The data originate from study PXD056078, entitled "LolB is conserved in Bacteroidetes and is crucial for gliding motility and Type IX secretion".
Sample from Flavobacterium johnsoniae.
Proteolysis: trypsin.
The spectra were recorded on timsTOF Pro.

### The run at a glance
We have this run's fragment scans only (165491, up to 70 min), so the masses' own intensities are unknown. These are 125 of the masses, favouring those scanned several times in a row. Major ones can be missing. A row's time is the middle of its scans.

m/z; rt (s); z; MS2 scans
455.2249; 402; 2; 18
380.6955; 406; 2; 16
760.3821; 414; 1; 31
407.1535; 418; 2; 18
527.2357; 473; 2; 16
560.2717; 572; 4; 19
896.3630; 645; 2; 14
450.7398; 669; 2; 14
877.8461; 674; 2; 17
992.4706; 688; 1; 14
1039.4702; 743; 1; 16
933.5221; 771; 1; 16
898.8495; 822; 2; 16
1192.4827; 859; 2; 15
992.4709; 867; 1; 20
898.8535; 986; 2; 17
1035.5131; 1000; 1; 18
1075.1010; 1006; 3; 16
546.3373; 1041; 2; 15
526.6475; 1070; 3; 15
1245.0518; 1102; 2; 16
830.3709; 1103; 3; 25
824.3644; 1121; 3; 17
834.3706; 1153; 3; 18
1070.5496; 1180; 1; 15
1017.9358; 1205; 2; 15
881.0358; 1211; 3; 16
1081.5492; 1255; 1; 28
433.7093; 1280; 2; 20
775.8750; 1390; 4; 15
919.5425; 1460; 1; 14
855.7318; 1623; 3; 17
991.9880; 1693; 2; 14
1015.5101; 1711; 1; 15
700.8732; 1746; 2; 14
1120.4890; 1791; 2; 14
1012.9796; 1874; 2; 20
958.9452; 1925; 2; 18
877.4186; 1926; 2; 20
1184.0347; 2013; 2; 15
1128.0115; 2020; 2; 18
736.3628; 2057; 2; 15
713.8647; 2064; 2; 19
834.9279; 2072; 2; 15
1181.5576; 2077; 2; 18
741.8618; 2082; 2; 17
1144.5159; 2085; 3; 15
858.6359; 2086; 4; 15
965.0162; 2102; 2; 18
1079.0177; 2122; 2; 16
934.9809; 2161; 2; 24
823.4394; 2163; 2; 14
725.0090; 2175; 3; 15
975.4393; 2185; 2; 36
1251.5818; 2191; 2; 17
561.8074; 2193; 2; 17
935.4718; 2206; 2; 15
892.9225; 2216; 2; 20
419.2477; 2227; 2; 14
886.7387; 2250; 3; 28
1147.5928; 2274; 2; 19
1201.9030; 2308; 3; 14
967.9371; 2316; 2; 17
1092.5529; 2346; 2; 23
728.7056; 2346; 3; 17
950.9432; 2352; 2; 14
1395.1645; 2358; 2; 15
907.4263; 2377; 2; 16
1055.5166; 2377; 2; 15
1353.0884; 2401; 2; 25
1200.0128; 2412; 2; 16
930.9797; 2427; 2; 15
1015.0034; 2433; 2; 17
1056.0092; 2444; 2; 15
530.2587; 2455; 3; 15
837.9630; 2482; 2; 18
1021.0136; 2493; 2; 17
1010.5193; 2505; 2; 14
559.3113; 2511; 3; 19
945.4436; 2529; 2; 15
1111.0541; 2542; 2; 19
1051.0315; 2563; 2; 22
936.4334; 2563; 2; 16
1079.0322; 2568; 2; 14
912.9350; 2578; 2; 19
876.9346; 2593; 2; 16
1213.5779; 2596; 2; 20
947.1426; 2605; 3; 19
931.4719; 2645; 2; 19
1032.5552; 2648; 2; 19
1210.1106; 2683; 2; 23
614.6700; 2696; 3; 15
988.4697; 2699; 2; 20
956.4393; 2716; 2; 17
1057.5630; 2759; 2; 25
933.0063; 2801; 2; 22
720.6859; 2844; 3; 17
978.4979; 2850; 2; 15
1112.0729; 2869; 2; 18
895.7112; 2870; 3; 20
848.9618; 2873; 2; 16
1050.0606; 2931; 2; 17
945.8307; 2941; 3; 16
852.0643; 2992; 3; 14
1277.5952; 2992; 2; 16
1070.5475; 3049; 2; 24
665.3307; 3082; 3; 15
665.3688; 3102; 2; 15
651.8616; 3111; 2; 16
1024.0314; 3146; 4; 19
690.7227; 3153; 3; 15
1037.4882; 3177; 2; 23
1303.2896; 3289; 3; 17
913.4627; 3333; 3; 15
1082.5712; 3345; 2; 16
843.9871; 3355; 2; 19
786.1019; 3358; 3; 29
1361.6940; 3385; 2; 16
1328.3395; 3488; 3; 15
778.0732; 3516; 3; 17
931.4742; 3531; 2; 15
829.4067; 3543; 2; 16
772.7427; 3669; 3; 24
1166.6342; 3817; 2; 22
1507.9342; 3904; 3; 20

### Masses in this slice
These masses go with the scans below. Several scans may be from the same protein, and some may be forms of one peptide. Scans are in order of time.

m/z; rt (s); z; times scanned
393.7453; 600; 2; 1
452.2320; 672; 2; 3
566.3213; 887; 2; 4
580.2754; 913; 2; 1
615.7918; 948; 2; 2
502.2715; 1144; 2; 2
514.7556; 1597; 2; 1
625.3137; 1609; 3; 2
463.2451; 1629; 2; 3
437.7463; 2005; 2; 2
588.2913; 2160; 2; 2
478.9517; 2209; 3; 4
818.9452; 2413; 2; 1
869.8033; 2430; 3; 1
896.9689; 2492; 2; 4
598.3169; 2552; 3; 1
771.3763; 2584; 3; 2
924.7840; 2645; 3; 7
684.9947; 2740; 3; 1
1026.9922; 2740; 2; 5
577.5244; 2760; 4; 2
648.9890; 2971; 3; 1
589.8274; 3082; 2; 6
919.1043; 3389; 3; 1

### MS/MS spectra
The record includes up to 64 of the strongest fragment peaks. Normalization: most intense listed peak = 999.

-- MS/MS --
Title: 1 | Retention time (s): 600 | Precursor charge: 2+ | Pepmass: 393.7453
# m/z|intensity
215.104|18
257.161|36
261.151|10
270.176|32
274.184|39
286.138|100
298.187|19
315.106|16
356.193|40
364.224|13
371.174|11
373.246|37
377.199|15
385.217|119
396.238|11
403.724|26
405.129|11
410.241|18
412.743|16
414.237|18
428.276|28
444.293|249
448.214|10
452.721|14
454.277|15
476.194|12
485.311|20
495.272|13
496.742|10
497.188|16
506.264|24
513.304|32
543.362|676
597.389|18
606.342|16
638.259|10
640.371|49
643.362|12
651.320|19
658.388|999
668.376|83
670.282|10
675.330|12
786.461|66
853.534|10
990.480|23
Call: KDVAVVR (prob. 98%)
Source protein: oxoglutarate dehydrogenase (succinyl-transferring) (SAMN05444388_101694, A0A1M6QCM0)
Annotation: y2 = 274.184, y4 = 444.293, y5 = 543.362, y6 = 658.388, b4 = 414.237, b5 = 513.304, y2-NH3 = 257.161, a5 = 485.311, internal DV = 215.104, internal DVA = 286.138

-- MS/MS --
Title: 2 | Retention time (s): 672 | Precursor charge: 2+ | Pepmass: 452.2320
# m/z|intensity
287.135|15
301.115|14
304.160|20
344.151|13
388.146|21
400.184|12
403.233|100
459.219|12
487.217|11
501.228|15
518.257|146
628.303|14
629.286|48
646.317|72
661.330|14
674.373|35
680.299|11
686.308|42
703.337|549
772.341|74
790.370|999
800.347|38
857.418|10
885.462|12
Call: ISGQDVER (prob. 99%)
Source protein: oxoglutarate dehydrogenase (succinyl-transferring) (SAMN05444388_101694, A0A1M6QCM0)
Annotation: y2 = 304.160, y3 = 403.233, y4 = 518.257, y5 = 646.317, y6 = 703.337, y7 = 790.370, b5 = 501.228, y2-NH3 = 287.135, y5-H2O = 628.303, y5-NH3 = 629.286, y6-NH3 = 686.308, internal GQD = 301.115, internal SGQD = 388.146, internal GQDV = 400.184

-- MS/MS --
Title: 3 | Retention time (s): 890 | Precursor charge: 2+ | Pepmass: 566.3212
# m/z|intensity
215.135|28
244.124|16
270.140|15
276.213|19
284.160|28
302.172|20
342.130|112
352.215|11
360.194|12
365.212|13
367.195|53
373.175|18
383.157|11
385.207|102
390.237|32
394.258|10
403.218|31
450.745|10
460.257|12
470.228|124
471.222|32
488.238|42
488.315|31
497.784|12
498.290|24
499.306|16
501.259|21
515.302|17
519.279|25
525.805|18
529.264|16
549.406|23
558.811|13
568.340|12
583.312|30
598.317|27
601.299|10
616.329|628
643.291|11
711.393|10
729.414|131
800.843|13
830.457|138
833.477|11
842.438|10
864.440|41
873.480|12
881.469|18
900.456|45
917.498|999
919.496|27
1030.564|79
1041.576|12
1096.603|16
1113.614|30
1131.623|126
Call: TISTLPEDKK (prob. 99%)
Source protein: oxoglutarate dehydrogenase (succinyl-transferring) (SAMN05444388_101694, A0A1M6QCM0)
Annotation: y3 = 390.237, y4 = 519.279, y5 = 616.329, y6 = 729.414, y6++ = 365.212, y7 = 830.457, y8 = 917.498, y9 = 1030.564, b2 = 215.135, b3 = 302.172, b4 = 403.218, y4-H2O = 501.259, y5-H2O = 598.317, y6-H2O = 711.393, y8-NH3 = 900.456, y8-NH3++ = 450.745, b3-H2O = 284.160, b4-H2O = 385.207, b5-H2O = 498.290, prec = 1131.623, internal PED = 342.130, internal PEDK = 470.228

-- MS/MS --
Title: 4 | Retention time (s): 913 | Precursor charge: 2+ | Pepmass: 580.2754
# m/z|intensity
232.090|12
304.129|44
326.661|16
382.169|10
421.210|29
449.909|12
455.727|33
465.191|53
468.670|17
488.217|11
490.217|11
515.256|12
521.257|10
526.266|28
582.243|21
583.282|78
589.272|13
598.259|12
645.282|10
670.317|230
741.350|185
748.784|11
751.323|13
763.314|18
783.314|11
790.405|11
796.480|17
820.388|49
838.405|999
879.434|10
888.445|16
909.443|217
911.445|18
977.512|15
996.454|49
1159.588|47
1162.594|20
Call: YSAPASGSYTR (prob. 99%)
Source protein: oxoglutarate dehydrogenase (succinyl-transferring) (SAMN05444388_101694, A0A1M6QCM0)
Annotation: y4 = 526.266, y5 = 583.282, y6 = 670.317, y7 = 741.350, y8 = 838.405, y9 = 909.443, y6-H2O++ = 326.661, y8-H2O = 820.388, b3-H2O = 304.129

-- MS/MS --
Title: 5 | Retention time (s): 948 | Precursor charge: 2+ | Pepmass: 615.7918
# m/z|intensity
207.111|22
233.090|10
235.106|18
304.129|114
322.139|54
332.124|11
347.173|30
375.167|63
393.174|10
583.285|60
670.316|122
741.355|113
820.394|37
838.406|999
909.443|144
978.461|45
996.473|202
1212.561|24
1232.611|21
Against scan 4, the neutral mass is about 71.03 Da heavier. Recurring here: that scan's y5, y6, y7, y8 and y9.
Call: AYSAPASGSYTR (prob. 99%)
Source protein: oxoglutarate dehydrogenase (succinyl-transferring) (SAMN05444388_101694, A0A1M6QCM0)
Annotation: y5 = 583.285, y6 = 670.316, y7 = 741.355, y8 = 838.406, y9 = 909.443, y10 = 996.473, b2 = 235.106, b3 = 322.139, b4 = 393.174, y8-H2O = 820.394, y10-H2O = 978.461, b3-H2O = 304.129, b4-H2O = 375.167, a2 = 207.111

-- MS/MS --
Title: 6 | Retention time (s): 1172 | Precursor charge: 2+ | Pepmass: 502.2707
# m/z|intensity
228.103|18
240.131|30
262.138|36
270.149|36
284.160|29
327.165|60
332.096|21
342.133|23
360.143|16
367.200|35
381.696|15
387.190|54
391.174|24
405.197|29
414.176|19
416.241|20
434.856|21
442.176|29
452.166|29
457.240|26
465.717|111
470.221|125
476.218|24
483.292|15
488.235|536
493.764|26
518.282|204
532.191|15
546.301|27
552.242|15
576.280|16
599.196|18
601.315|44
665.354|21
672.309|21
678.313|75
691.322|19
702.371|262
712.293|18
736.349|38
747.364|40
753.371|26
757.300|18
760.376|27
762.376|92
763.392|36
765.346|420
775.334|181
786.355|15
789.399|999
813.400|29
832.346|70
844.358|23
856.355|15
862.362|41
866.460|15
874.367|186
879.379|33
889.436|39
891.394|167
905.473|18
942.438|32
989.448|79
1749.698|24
Compared with scan 3, the neutral mass is about 128.10 Da lighter. Moved by the same mass: that scan's y3 to 262.138 (y2 here), y5 to 488.235 (y4 here), y6 to 601.315 (y5 here), y7 to 702.371 (y6 here), y8 to 789.399 (y7 here).
Call: TISTLPEDK (prob. 99%)
Source protein: oxoglutarate dehydrogenase (succinyl-transferring) (SAMN05444388_101694, A0A1M6QCM0)
Annotation: y2 = 262.138, y4 = 488.235, y5 = 601.315, y6 = 702.371, y7 = 789.399, y4-H2O = 470.221, b3-H2O = 284.160, prec-NH3++ = 493.764

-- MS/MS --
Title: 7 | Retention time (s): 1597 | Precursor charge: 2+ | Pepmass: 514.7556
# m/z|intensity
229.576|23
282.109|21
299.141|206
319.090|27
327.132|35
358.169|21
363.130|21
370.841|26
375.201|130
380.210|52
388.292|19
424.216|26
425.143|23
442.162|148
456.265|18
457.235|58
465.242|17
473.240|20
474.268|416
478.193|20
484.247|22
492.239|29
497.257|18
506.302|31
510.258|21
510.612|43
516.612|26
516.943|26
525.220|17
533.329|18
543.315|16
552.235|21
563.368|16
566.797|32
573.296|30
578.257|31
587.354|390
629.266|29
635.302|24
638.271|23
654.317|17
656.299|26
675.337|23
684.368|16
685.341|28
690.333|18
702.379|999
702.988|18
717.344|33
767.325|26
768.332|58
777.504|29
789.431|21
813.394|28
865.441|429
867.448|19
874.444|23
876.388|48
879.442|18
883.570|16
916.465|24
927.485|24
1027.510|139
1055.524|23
Call: YYDIVAER (prob. 99%)
Source protein: oxoglutarate dehydrogenase (succinyl-transferring) (SAMN05444388_101694, A0A1M6QCM0)
Annotation: y3 = 375.201, y4 = 474.268, y5 = 587.354, y6 = 702.379, y7 = 865.441, b2 = 327.132, b3 = 442.162, b5 = 654.317, y3-NH3 = 358.169, y4-H2O = 456.265, y4-NH3 = 457.235, y6-H2O = 684.368, y6-NH3 = 685.341, y7-H2O++ = 424.216, a2 = 299.141

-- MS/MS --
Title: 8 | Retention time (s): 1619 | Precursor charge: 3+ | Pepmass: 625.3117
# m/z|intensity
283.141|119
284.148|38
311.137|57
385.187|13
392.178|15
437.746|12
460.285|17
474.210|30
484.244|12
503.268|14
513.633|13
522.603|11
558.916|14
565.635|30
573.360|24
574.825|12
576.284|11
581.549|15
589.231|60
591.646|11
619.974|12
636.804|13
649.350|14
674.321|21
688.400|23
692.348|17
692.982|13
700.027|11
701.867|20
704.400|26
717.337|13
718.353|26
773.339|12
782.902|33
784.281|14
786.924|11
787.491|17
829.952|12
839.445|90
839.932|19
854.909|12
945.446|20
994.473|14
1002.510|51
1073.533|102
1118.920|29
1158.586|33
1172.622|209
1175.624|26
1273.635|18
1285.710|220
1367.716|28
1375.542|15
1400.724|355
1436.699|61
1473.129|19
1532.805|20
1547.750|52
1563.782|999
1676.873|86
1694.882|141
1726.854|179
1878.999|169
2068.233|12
Call: FYYDIVAERENNGRK (prob. 99%)
Source protein: oxoglutarate dehydrogenase (succinyl-transferring) (SAMN05444388_101694, A0A1M6QCM0)
Annotation: y8 = 1002.510, y9 = 1073.533, y10 = 1172.622, y11 = 1285.710, y12 = 1400.724, y13 = 1563.782, y14 = 1726.854, b2 = 311.137, b3 = 474.210, b4 = 589.231, y12-NH3++ = 692.348, y14-H2O++ = 854.909, a2 = 283.141

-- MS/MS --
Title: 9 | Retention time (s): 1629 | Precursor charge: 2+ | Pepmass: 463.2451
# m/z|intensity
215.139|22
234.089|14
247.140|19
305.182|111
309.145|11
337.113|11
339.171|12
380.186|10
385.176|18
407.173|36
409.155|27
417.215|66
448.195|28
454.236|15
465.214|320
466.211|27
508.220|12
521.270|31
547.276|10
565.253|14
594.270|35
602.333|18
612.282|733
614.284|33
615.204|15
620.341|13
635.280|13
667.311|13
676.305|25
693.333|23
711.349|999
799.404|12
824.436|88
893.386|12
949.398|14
Call: TLVFC[Carbamidomethyl]TGK (prob. 99%)
Source protein: oxoglutarate dehydrogenase (succinyl-transferring) (SAMN05444388_101694, A0A1M6QCM0)
Annotation: y3 = 305.182, y4 = 465.214, y5 = 612.282, y6 = 711.349, y7 = 824.436, b2 = 215.139, y5-H2O = 594.270, y6-H2O = 693.333, prec-H2O++ = 454.236, internal VFC[Carbamidomethyl] = 407.173, internal FC[Carbamidomethyl]T = 409.155, internal VFC[Carbamidomethyl]T = 508.220

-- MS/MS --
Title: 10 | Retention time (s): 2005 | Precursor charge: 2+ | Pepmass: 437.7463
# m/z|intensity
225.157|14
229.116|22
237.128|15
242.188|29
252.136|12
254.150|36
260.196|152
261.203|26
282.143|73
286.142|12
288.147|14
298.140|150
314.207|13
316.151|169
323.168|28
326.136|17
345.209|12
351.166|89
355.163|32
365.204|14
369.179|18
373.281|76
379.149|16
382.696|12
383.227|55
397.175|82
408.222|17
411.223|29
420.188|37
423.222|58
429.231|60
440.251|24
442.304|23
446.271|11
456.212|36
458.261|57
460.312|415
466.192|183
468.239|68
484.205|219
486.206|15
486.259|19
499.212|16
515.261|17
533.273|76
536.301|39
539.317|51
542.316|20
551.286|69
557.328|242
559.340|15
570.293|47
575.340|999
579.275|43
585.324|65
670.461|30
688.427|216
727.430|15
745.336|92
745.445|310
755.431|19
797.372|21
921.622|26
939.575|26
Call: EGLDSIIK (prob. 99%)
Source protein: oxoglutarate dehydrogenase (succinyl-transferring) (SAMN05444388_101694, A0A1M6QCM0)
Annotation: y2 = 260.196, y3 = 373.281, y4 = 460.312, y5 = 575.340, y6 = 688.427, y7 = 745.445, y2-H2O = 242.188, y4-H2O = 442.304, y5-H2O = 557.328, y7-H2O = 727.430, b3-H2O = 282.143, b4-H2O = 397.175, b5-H2O = 484.205, prec-NH3++ = 429.231, internal LD = 229.116, internal GLD = 286.142, internal LDS-H2O = 298.140, internal SII = 314.207, internal LDS = 316.151

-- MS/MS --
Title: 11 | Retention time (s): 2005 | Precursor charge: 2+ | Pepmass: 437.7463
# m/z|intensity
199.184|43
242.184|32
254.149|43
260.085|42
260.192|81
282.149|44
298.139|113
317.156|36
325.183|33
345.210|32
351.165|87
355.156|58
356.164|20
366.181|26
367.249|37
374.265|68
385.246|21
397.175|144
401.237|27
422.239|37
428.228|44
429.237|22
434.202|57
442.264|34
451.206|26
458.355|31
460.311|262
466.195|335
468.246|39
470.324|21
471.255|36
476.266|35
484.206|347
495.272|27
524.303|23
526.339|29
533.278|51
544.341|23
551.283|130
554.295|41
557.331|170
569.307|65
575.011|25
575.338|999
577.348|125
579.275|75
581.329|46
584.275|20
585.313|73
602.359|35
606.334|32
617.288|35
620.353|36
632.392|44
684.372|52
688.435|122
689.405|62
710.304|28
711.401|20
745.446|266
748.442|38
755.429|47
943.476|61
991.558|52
The same precursor as scan 10 and at about the same time. The peaks in common include scan 10's y2, y4, y5, y6 and y7.
Call: EGLDSIIK (prob. 99%)
Source protein: oxoglutarate dehydrogenase (succinyl-transferring) (SAMN05444388_101694, A0A1M6QCM0)
Annotation: y2 = 260.192, y4 = 460.311, y5 = 575.338, y6 = 688.435, y7 = 745.446, y2-H2O = 242.184, y5-H2O = 557.331, b3-H2O = 282.149, b4-H2O = 397.175, b5-H2O = 484.206, prec-NH3++ = 429.237

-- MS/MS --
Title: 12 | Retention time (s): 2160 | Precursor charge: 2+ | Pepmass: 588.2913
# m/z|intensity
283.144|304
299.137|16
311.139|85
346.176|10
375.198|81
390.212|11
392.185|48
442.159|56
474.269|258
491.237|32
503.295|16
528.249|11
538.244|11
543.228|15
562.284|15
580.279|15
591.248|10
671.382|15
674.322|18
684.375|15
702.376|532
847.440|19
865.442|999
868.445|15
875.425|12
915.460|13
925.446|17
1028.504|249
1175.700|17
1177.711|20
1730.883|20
Relative to scan 7, the neutral mass is about 147.07 Da heavier. The peaks in common include that scan's y3, y4, y6 and y7.
Call: FYYDIVAER (prob. 99%)
Source protein: oxoglutarate dehydrogenase (succinyl-transferring) (SAMN05444388_101694, A0A1M6QCM0)
Annotation: y3 = 375.198, y4 = 474.269, y6 = 702.376, y7 = 865.442, y8 = 1028.504, b2 = 311.139, a2 = 283.144, internal YYD = 442.159

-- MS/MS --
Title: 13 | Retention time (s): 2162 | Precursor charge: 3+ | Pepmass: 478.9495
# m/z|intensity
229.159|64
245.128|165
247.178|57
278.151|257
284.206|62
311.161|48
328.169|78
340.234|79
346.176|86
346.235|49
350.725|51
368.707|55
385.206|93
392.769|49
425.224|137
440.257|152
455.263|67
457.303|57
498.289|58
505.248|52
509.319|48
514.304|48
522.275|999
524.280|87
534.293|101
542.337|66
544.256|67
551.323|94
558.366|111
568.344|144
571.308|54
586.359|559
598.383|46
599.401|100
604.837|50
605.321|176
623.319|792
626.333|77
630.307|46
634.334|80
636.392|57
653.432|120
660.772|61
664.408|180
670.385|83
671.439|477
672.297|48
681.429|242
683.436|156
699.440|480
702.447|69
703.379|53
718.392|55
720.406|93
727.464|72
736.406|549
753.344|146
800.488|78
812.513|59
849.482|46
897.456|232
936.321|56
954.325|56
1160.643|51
Call: KKDLTIITPFMK (prob. 99%)
Source protein: oxoglutarate dehydrogenase (succinyl-transferring) (SAMN05444388_101694, A0A1M6QCM0)
Annotation: y2 = 278.151, y3 = 425.224, y4 = 522.275, y5 = 623.319, y6 = 736.406, y6++ = 368.707, y7 = 849.482, b5 = 586.359, b6 = 699.440, b7 = 812.513, y4-NH3 = 505.248, y5-H2O = 605.321, y6-H2O = 718.392, y10-H2O = 1160.643, b5-H2O = 568.344, b6-H2O = 681.429, internal PF = 245.128, internal TPF = 346.176

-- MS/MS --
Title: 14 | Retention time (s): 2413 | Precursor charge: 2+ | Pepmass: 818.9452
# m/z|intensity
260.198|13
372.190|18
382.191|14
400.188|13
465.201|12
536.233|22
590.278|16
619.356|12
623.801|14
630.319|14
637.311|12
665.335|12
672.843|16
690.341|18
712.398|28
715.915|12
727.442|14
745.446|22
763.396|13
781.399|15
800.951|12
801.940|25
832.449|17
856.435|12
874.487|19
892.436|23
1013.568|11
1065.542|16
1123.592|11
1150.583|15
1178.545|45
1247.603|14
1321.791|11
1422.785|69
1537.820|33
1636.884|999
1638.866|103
Call: VDTTFAKEGLDSIIK (prob. 90%)
Source protein: oxoglutarate dehydrogenase (succinyl-transferring) (SAMN05444388_101694, A0A1M6QCM0)
Annotation: y2 = 260.198, y7 = 745.446, y8 = 874.487, y13 = 1422.785, y14 = 1537.820, b7 = 763.396, b8 = 892.436, y7-H2O = 727.442, b12-NH3 = 1247.603, b12-H2O++ = 623.801, prec = 1636.884

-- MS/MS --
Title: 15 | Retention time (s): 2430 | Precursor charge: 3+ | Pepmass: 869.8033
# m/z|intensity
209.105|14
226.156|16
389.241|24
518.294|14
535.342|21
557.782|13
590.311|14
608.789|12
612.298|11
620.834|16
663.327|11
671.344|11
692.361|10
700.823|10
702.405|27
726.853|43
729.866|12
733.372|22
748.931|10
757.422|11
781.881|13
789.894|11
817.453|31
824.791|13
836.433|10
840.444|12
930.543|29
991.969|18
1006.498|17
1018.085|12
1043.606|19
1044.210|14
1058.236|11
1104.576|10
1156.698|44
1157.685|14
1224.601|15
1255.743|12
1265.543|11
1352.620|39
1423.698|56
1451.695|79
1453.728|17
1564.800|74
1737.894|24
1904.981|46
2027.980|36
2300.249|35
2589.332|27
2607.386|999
Call: HAVVKVEDSEEEVILLDAIENKK (prob. 99%)
Source protein: oxoglutarate dehydrogenase (succinyl-transferring) (SAMN05444388_101694, A0A1M6QCM0)
Annotation: y4 = 518.294, y6 = 702.405, y7 = 817.453, y8 = 930.543, y9 = 1043.606, y10 = 1156.698, y11 = 1255.743, y13++ = 757.422, y20 = 2300.249, b2 = 209.105, b5 = 535.342, b11++ = 612.298, b12 = 1352.620, b13 = 1451.695, b14 = 1564.800, prec = 2607.386

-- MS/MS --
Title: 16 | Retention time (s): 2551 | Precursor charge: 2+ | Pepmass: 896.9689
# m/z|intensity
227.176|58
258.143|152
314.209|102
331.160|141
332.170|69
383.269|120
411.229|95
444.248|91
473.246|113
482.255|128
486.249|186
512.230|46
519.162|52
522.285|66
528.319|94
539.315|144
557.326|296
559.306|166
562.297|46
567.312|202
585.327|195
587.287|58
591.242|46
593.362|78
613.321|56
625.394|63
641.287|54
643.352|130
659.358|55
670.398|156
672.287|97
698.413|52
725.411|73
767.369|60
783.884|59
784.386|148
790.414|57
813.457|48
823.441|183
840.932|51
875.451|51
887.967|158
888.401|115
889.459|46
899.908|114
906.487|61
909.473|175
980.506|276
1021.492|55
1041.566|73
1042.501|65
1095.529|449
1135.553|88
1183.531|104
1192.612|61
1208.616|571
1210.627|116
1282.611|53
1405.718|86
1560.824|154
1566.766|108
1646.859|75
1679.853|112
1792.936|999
Call: LLSDGVIDASYVNGLEK (prob. 99%)
Source protein: oxoglutarate dehydrogenase (succinyl-transferring) (SAMN05444388_101694, A0A1M6QCM0)
Annotation: y8 = 909.473, y9 = 980.506, y10 = 1095.529, y11 = 1208.616, y15 = 1566.766, y15++ = 783.884, y16 = 1679.853, b2 = 227.176, b3 = 314.209, b5 = 486.249, b6 = 585.327, b7 = 698.413, y2-H2O = 258.143, b4-H2O = 411.229, b6-H2O = 567.312, prec-H2O++ = 887.967, prec = 1792.936

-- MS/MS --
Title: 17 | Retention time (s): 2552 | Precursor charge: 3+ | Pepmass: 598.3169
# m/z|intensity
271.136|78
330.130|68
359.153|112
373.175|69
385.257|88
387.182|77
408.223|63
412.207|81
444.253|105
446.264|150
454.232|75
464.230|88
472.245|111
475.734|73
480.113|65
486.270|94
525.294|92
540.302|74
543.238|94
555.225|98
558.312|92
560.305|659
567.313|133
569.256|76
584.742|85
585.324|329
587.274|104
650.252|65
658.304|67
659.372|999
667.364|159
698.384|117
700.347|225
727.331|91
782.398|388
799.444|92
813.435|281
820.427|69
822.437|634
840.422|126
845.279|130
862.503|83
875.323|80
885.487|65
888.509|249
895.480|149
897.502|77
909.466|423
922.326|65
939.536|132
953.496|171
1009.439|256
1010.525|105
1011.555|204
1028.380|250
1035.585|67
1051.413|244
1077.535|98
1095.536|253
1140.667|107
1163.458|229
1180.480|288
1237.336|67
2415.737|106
The same neutral mass as scan 16, at another charge and at about the same time. The peaks in common include scan 16's b6, y8 and y10.
Call: LLSDGVIDASYVNGLEK (prob. 99%)
Source protein: oxoglutarate dehydrogenase (succinyl-transferring) (SAMN05444388_101694, A0A1M6QCM0)
Annotation: y4 = 446.264, y5 = 560.305, y6 = 659.372, y7 = 822.437, y8 = 909.466, y10 = 1095.536, y16++ = 840.422, b6 = 585.324, b8 = 813.435, y10-H2O = 1077.535, b6-H2O = 567.313, b10-H2O = 953.496, internal SDGV = 359.153

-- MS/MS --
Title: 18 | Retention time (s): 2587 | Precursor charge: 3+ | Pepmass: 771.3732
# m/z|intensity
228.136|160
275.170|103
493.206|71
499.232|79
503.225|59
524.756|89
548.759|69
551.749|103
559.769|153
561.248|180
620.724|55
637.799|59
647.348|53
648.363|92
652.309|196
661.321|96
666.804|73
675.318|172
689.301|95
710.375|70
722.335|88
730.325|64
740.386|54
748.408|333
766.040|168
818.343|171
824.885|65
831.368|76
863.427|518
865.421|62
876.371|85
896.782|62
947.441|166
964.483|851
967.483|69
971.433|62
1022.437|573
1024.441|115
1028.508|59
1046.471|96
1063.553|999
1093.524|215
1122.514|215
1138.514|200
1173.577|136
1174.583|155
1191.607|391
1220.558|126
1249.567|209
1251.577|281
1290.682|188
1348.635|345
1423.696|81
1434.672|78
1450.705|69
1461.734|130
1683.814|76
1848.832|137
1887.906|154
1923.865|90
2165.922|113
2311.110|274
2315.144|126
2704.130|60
Call: MKNEWEGFVQVTDTQMLQK (prob. 99%)
Source protein: oxoglutarate dehydrogenase (succinyl-transferring) (SAMN05444388_101694, A0A1M6QCM0)
Annotation: y2 = 275.170, y5 = 647.348, y6 = 748.408, y7 = 863.427, y8 = 964.483, y9 = 1063.553, y10 = 1191.607, y11 = 1290.682, b4 = 503.225, b5 = 689.301, b6 = 818.343, b8 = 1022.437, b9++ = 561.248, b10 = 1249.567, b11 = 1348.635, y8-NH3 = 947.441, y10-H2O = 1173.577, y10-NH3 = 1174.583, y12-H2O++ = 710.375, b14-NH3++ = 824.885, internal VQ = 228.136

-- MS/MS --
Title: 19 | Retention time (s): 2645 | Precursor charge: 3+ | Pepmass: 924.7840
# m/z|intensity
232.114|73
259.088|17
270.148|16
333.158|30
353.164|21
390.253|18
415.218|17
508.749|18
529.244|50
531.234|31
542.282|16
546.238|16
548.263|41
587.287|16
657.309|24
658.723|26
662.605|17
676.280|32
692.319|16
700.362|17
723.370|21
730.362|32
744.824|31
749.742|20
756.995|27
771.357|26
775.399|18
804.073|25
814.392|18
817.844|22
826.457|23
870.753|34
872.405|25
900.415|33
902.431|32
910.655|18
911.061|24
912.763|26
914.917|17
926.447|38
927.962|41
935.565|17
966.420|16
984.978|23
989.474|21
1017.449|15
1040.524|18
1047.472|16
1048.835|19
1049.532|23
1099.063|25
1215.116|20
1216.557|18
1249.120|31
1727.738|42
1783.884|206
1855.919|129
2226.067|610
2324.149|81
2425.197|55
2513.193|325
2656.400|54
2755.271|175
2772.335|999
Call: C[Carbamidomethyl]VSTVEELATGSFQETIDDTTVNKK (prob. 60%)
Source protein: oxoglutarate dehydrogenase (succinyl-transferring) (SAMN05444388_101694, A0A1M6QCM0), if the peptide is right
Annotation: y16 = 1783.884, y17++ = 927.962, y20 = 2226.067, y23 = 2513.193, b9 = 989.474, y19-NH3++ = 1040.524, b5-H2O = 529.244, b8-H2O = 900.415, b12-H2O = 1216.557, a2 = 232.114, prec = 2772.335, internal ELAT = 415.218

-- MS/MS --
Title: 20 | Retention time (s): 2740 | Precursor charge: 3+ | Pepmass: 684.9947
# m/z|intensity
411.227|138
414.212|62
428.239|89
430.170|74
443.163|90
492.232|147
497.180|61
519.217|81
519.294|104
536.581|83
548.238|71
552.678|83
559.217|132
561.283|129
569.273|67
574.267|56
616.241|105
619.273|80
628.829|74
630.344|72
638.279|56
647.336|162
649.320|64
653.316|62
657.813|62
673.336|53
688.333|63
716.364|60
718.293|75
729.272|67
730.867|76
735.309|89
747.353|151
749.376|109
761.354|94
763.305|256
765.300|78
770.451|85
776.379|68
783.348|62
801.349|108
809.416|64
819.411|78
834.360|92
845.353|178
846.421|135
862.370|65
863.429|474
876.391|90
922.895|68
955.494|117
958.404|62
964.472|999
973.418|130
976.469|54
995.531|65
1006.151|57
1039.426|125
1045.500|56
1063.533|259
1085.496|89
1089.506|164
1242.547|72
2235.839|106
Compared with scan 18, this peptide measures about 259.14 Da lighter. The peaks in common include that scan's y7, y8 and y9. Moved by the same mass: scan 18's b5 to 430.170 (b3 here), b6 to 559.217 (b4 here), b8 to 763.305 (b6 here), b11 to 1089.506 (b9 here).
Call: NEWEGFVQVTDTQMLQK (prob. 99%)
Source protein: oxoglutarate dehydrogenase (succinyl-transferring) (SAMN05444388_101694, A0A1M6QCM0)
Annotation: y4 = 519.294, y7 = 863.429, y8 = 964.472, y9 = 1063.533, b3 = 430.170, b4 = 559.217, b5 = 616.241, b6 = 763.305, b7 = 862.370, b9 = 1089.506, b7-NH3 = 845.353, b8-NH3 = 973.418, a6 = 735.309

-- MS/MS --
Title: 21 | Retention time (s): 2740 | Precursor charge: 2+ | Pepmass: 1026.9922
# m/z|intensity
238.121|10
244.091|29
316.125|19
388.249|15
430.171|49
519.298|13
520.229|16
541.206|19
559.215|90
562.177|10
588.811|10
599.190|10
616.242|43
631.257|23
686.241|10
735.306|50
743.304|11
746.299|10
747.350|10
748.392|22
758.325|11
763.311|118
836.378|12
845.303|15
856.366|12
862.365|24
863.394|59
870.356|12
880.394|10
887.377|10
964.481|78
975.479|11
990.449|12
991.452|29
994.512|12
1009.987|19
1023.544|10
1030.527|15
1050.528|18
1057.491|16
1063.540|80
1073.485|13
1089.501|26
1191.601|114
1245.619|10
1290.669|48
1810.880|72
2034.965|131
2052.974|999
The same neutral mass as scan 20, in a different charge state and at about the same time. Shared peaks include scan 20's b4, b5, b6, b7, b9, y4, y8 and y9.
Call: NEWEGFVQVTDTQMLQK (prob. 99%)
Source protein: oxoglutarate dehydrogenase (succinyl-transferring) (SAMN05444388_101694, A0A1M6QCM0)
Annotation: y3 = 388.249, y4 = 519.298, y6 = 748.392, y8 = 964.481, y9 = 1063.540, y10 = 1191.601, y11 = 1290.669, b2 = 244.091, b3 = 430.171, b4 = 559.215, b5 = 616.242, b6 = 763.311, b7 = 862.365, b8 = 990.449, b9 = 1089.501, b4-H2O = 541.206, a6 = 735.306, prec = 2052.974

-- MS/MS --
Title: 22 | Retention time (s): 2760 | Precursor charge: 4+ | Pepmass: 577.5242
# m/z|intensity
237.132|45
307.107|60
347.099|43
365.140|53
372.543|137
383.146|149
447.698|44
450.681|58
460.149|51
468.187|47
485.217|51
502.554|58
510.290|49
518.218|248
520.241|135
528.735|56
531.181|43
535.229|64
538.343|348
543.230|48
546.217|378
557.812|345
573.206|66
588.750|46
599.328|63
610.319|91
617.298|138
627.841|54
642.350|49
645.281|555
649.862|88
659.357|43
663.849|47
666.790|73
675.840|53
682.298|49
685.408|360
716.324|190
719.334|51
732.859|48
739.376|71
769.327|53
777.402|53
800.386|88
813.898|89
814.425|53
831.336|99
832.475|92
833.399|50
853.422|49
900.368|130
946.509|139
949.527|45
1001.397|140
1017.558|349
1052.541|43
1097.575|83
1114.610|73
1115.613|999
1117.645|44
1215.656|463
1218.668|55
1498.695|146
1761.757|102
Call: HNMYVADC[Carbamidomethyl]TTPANFFHLLR (prob. 99%)
Source protein: oxoglutarate dehydrogenase (succinyl-transferring) (SAMN05444388_101694, A0A1M6QCM0)
Annotation: y4 = 538.343, y5 = 685.408, y6 = 832.475, y7 = 946.509, y8 = 1017.558, y9 = 1114.610, y9++ = 557.812, y10 = 1215.656, b3 = 383.146, b4 = 546.217, b5 = 645.281, b6 = 716.324, b7 = 831.336, y9-NH3 = 1097.575, y10-H2O++ = 599.328, y11-H2O++ = 649.862, b3-H2O = 365.140, a4 = 518.218, internal ADC[Carbamidomethyl] = 347.099

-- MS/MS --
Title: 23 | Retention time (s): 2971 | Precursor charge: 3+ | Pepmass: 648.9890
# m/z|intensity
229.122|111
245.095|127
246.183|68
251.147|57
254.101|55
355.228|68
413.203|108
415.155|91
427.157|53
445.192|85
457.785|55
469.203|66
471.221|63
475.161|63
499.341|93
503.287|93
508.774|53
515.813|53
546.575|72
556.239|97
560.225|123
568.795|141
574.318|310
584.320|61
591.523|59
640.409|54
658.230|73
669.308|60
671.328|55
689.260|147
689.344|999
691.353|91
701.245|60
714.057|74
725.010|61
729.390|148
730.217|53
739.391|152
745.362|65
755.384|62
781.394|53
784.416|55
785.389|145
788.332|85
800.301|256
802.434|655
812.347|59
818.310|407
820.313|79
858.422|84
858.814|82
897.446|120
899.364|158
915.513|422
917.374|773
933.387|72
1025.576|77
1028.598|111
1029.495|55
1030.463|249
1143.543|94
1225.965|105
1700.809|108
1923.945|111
Call: VEDSEEEVILLDAIENK (prob. 99%)
Source protein: oxoglutarate dehydrogenase (succinyl-transferring) (SAMN05444388_101694, A0A1M6QCM0)
Annotation: y4 = 503.287, y5 = 574.318, y6 = 689.344, y7 = 802.434, y8 = 915.513, y9 = 1028.598, b2 = 229.122, b5 = 560.225, b6 = 689.260, b7 = 818.310, b8 = 917.374, b9 = 1030.463, b10 = 1143.543, y6-H2O = 671.328, y7-H2O = 784.416, y7-NH3 = 785.389, b7-H2O = 800.301, b8-H2O = 899.364

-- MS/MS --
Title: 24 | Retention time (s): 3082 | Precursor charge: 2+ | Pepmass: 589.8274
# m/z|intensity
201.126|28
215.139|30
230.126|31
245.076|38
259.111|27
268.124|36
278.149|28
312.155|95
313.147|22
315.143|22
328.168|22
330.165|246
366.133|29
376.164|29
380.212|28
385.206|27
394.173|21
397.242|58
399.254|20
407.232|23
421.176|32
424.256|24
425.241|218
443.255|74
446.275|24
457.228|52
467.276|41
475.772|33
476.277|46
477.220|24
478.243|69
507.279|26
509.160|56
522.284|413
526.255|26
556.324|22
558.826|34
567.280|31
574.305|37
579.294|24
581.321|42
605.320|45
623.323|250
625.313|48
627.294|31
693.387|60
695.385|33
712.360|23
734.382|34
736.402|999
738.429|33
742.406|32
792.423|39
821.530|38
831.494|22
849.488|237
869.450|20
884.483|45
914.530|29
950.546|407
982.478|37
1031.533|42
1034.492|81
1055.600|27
Against scan 13, this peptide measures about 256.19 Da lighter. Shared peaks include scan 13's y2, y4, y5, y6 and y7. Moved by the same mass: that scan's b5 to 330.165 (b3 here), b6 to 443.255 (b4 here), b7 to 556.324 (b5 here).
Call: DLTIITPFMK (prob. 99%)
Source protein: oxoglutarate dehydrogenase (succinyl-transferring) (SAMN05444388_101694, A0A1M6QCM0)
Annotation: y2 = 278.149, y4 = 522.284, y5 = 623.323, y6 = 736.402, y7 = 849.488, y7++ = 425.241, y8 = 950.546, y8++ = 475.772, b3 = 330.165, b4 = 443.255, b5 = 556.324, y5-H2O = 605.320, y7-H2O = 831.494, b3-H2O = 312.155, a2 = 201.126, prec-NH3++ = 581.321, internal LT = 215.139

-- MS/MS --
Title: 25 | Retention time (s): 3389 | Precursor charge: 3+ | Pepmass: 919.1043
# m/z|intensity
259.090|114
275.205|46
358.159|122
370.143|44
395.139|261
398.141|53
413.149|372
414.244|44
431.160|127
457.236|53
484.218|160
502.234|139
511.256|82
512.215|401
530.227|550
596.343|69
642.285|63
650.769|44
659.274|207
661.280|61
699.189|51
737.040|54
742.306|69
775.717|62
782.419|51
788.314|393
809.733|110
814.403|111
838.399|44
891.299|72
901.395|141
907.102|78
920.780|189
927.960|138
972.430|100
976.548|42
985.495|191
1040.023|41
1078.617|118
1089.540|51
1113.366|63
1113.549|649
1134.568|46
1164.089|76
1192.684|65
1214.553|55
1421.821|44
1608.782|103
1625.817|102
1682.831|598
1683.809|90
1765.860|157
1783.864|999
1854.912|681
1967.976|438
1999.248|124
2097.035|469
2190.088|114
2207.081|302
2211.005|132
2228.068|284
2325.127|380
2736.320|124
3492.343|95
Call: C[Pyro-carbamidomethyl]VSTVEELATGSFQETIDDTTVNKK (prob. 35%)
Source protein: oxoglutarate dehydrogenase (succinyl-transferring) (SAMN05444388_101694, A0A1M6QCM0), if the peptide is right
Annotation: y2 = 275.205, y14 = 1625.817, y15 = 1682.831, y16 = 1783.864, y17 = 1854.912, y17++ = 927.960, y18 = 1967.976, y19 = 2097.035, y20++ = 1113.549, y21 = 2325.127, b4 = 431.160, b5 = 530.227, b6 = 659.274, b7 = 788.314, b8 = 901.395, b9 = 972.430, y14-NH3 = 1608.782, y16-H2O = 1765.860, y19-H2O++ = 1040.023, b4-H2O = 413.149, b5-H2O = 512.215, a5 = 502.234, internal VEE = 358.159

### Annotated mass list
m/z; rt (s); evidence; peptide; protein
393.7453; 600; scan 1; KDVAVVR; oxoglutarate dehydrogenase (succinyl-transferring) (A0A1M6QCM0)
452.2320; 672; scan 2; ISGQDVER; oxoglutarate dehydrogenase (succinyl-transferring) (A0A1M6QCM0)
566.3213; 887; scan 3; TISTLPEDKK; oxoglutarate dehydrogenase (succinyl-transferring) (A0A1M6QCM0)
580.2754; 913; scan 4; YSAPASGSYTR; oxoglutarate dehydrogenase (succinyl-transferring) (A0A1M6QCM0)
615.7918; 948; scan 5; AYSAPASGSYTR; oxoglutarate dehydrogenase (succinyl-transferring) (A0A1M6QCM0)
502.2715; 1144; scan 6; TISTLPEDK; oxoglutarate dehydrogenase (succinyl-transferring) (A0A1M6QCM0)
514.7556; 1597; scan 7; YYDIVAER; oxoglutarate dehydrogenase (succinyl-transferring) (A0A1M6QCM0)
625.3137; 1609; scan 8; FYYDIVAERENNGRK; oxoglutarate dehydrogenase (succinyl-transferring) (A0A1M6QCM0)
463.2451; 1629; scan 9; TLVFC[Carbamidomethyl]TGK; oxoglutarate dehydrogenase (succinyl-transferring) (A0A1M6QCM0)
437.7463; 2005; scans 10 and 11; EGLDSIIK; oxoglutarate dehydrogenase (succinyl-transferring) (A0A1M6QCM0)
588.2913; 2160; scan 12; FYYDIVAER; oxoglutarate dehydrogenase (succinyl-transferring) (A0A1M6QCM0)
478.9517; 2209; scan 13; KKDLTIITPFMK; oxoglutarate dehydrogenase (succinyl-transferring) (A0A1M6QCM0)
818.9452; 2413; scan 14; VDTTFAKEGLDSIIK; oxoglutarate dehydrogenase (succinyl-transferring) (A0A1M6QCM0)
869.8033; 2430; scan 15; HAVVKVEDSEEEVILLDAIENKK; oxoglutarate dehydrogenase (succinyl-transferring) (A0A1M6QCM0)
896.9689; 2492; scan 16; LLSDGVIDASYVNGLEK; oxoglutarate dehydrogenase (succinyl-transferring) (A0A1M6QCM0)
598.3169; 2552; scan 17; LLSDGVIDASYVNGLEK; oxoglutarate dehydrogenase (succinyl-transferring) (A0A1M6QCM0)
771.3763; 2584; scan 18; MKNEWEGFVQVTDTQMLQK; oxoglutarate dehydrogenase (succinyl-transferring) (A0A1M6QCM0)
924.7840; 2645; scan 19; C[Carbamidomethyl]VSTVEELATGSFQETIDDTTVNKK (uncertain); oxoglutarate dehydrogenase (succinyl-transferring) (A0A1M6QCM0), if the peptide is right
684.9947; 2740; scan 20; NEWEGFVQVTDTQMLQK; oxoglutarate dehydrogenase (succinyl-transferring) (A0A1M6QCM0)
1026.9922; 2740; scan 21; NEWEGFVQVTDTQMLQK; oxoglutarate dehydrogenase (succinyl-transferring) (A0A1M6QCM0)
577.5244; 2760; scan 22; HNMYVADC[Carbamidomethyl]TTPANFFHLLR; oxoglutarate dehydrogenase (succinyl-transferring) (A0A1M6QCM0)
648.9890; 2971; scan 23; VEDSEEEVILLDAIENK; oxoglutarate dehydrogenase (succinyl-transferring) (A0A1M6QCM0)
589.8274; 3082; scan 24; DLTIITPFMK; oxoglutarate dehydrogenase (succinyl-transferring) (A0A1M6QCM0)
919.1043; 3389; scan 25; C[Pyro-carbamidomethyl]VSTVEELATGSFQETIDDTTVNKK (only a guess); oxoglutarate dehydrogenase (succinyl-transferring) (A0A1M6QCM0), if the peptide is right

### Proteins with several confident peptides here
- Scans 1, 2, 3, 4, 5, 6, 7, 8, 9, 10, 11, 12, 13, 14, 15, 16, 17, 18, 20, 21, 22, 23 and 24: 20 peptides of oxoglutarate dehydrogenase (succinyl-transferring) (SAMN05444388_101694, A0A1M6QCM0). These scans cover residues 480-496, 511-564, 607-614, 621-643, 738-756, 809-837 and 894-905 of its 924 residues. Scans 19 and 25 may belong here too.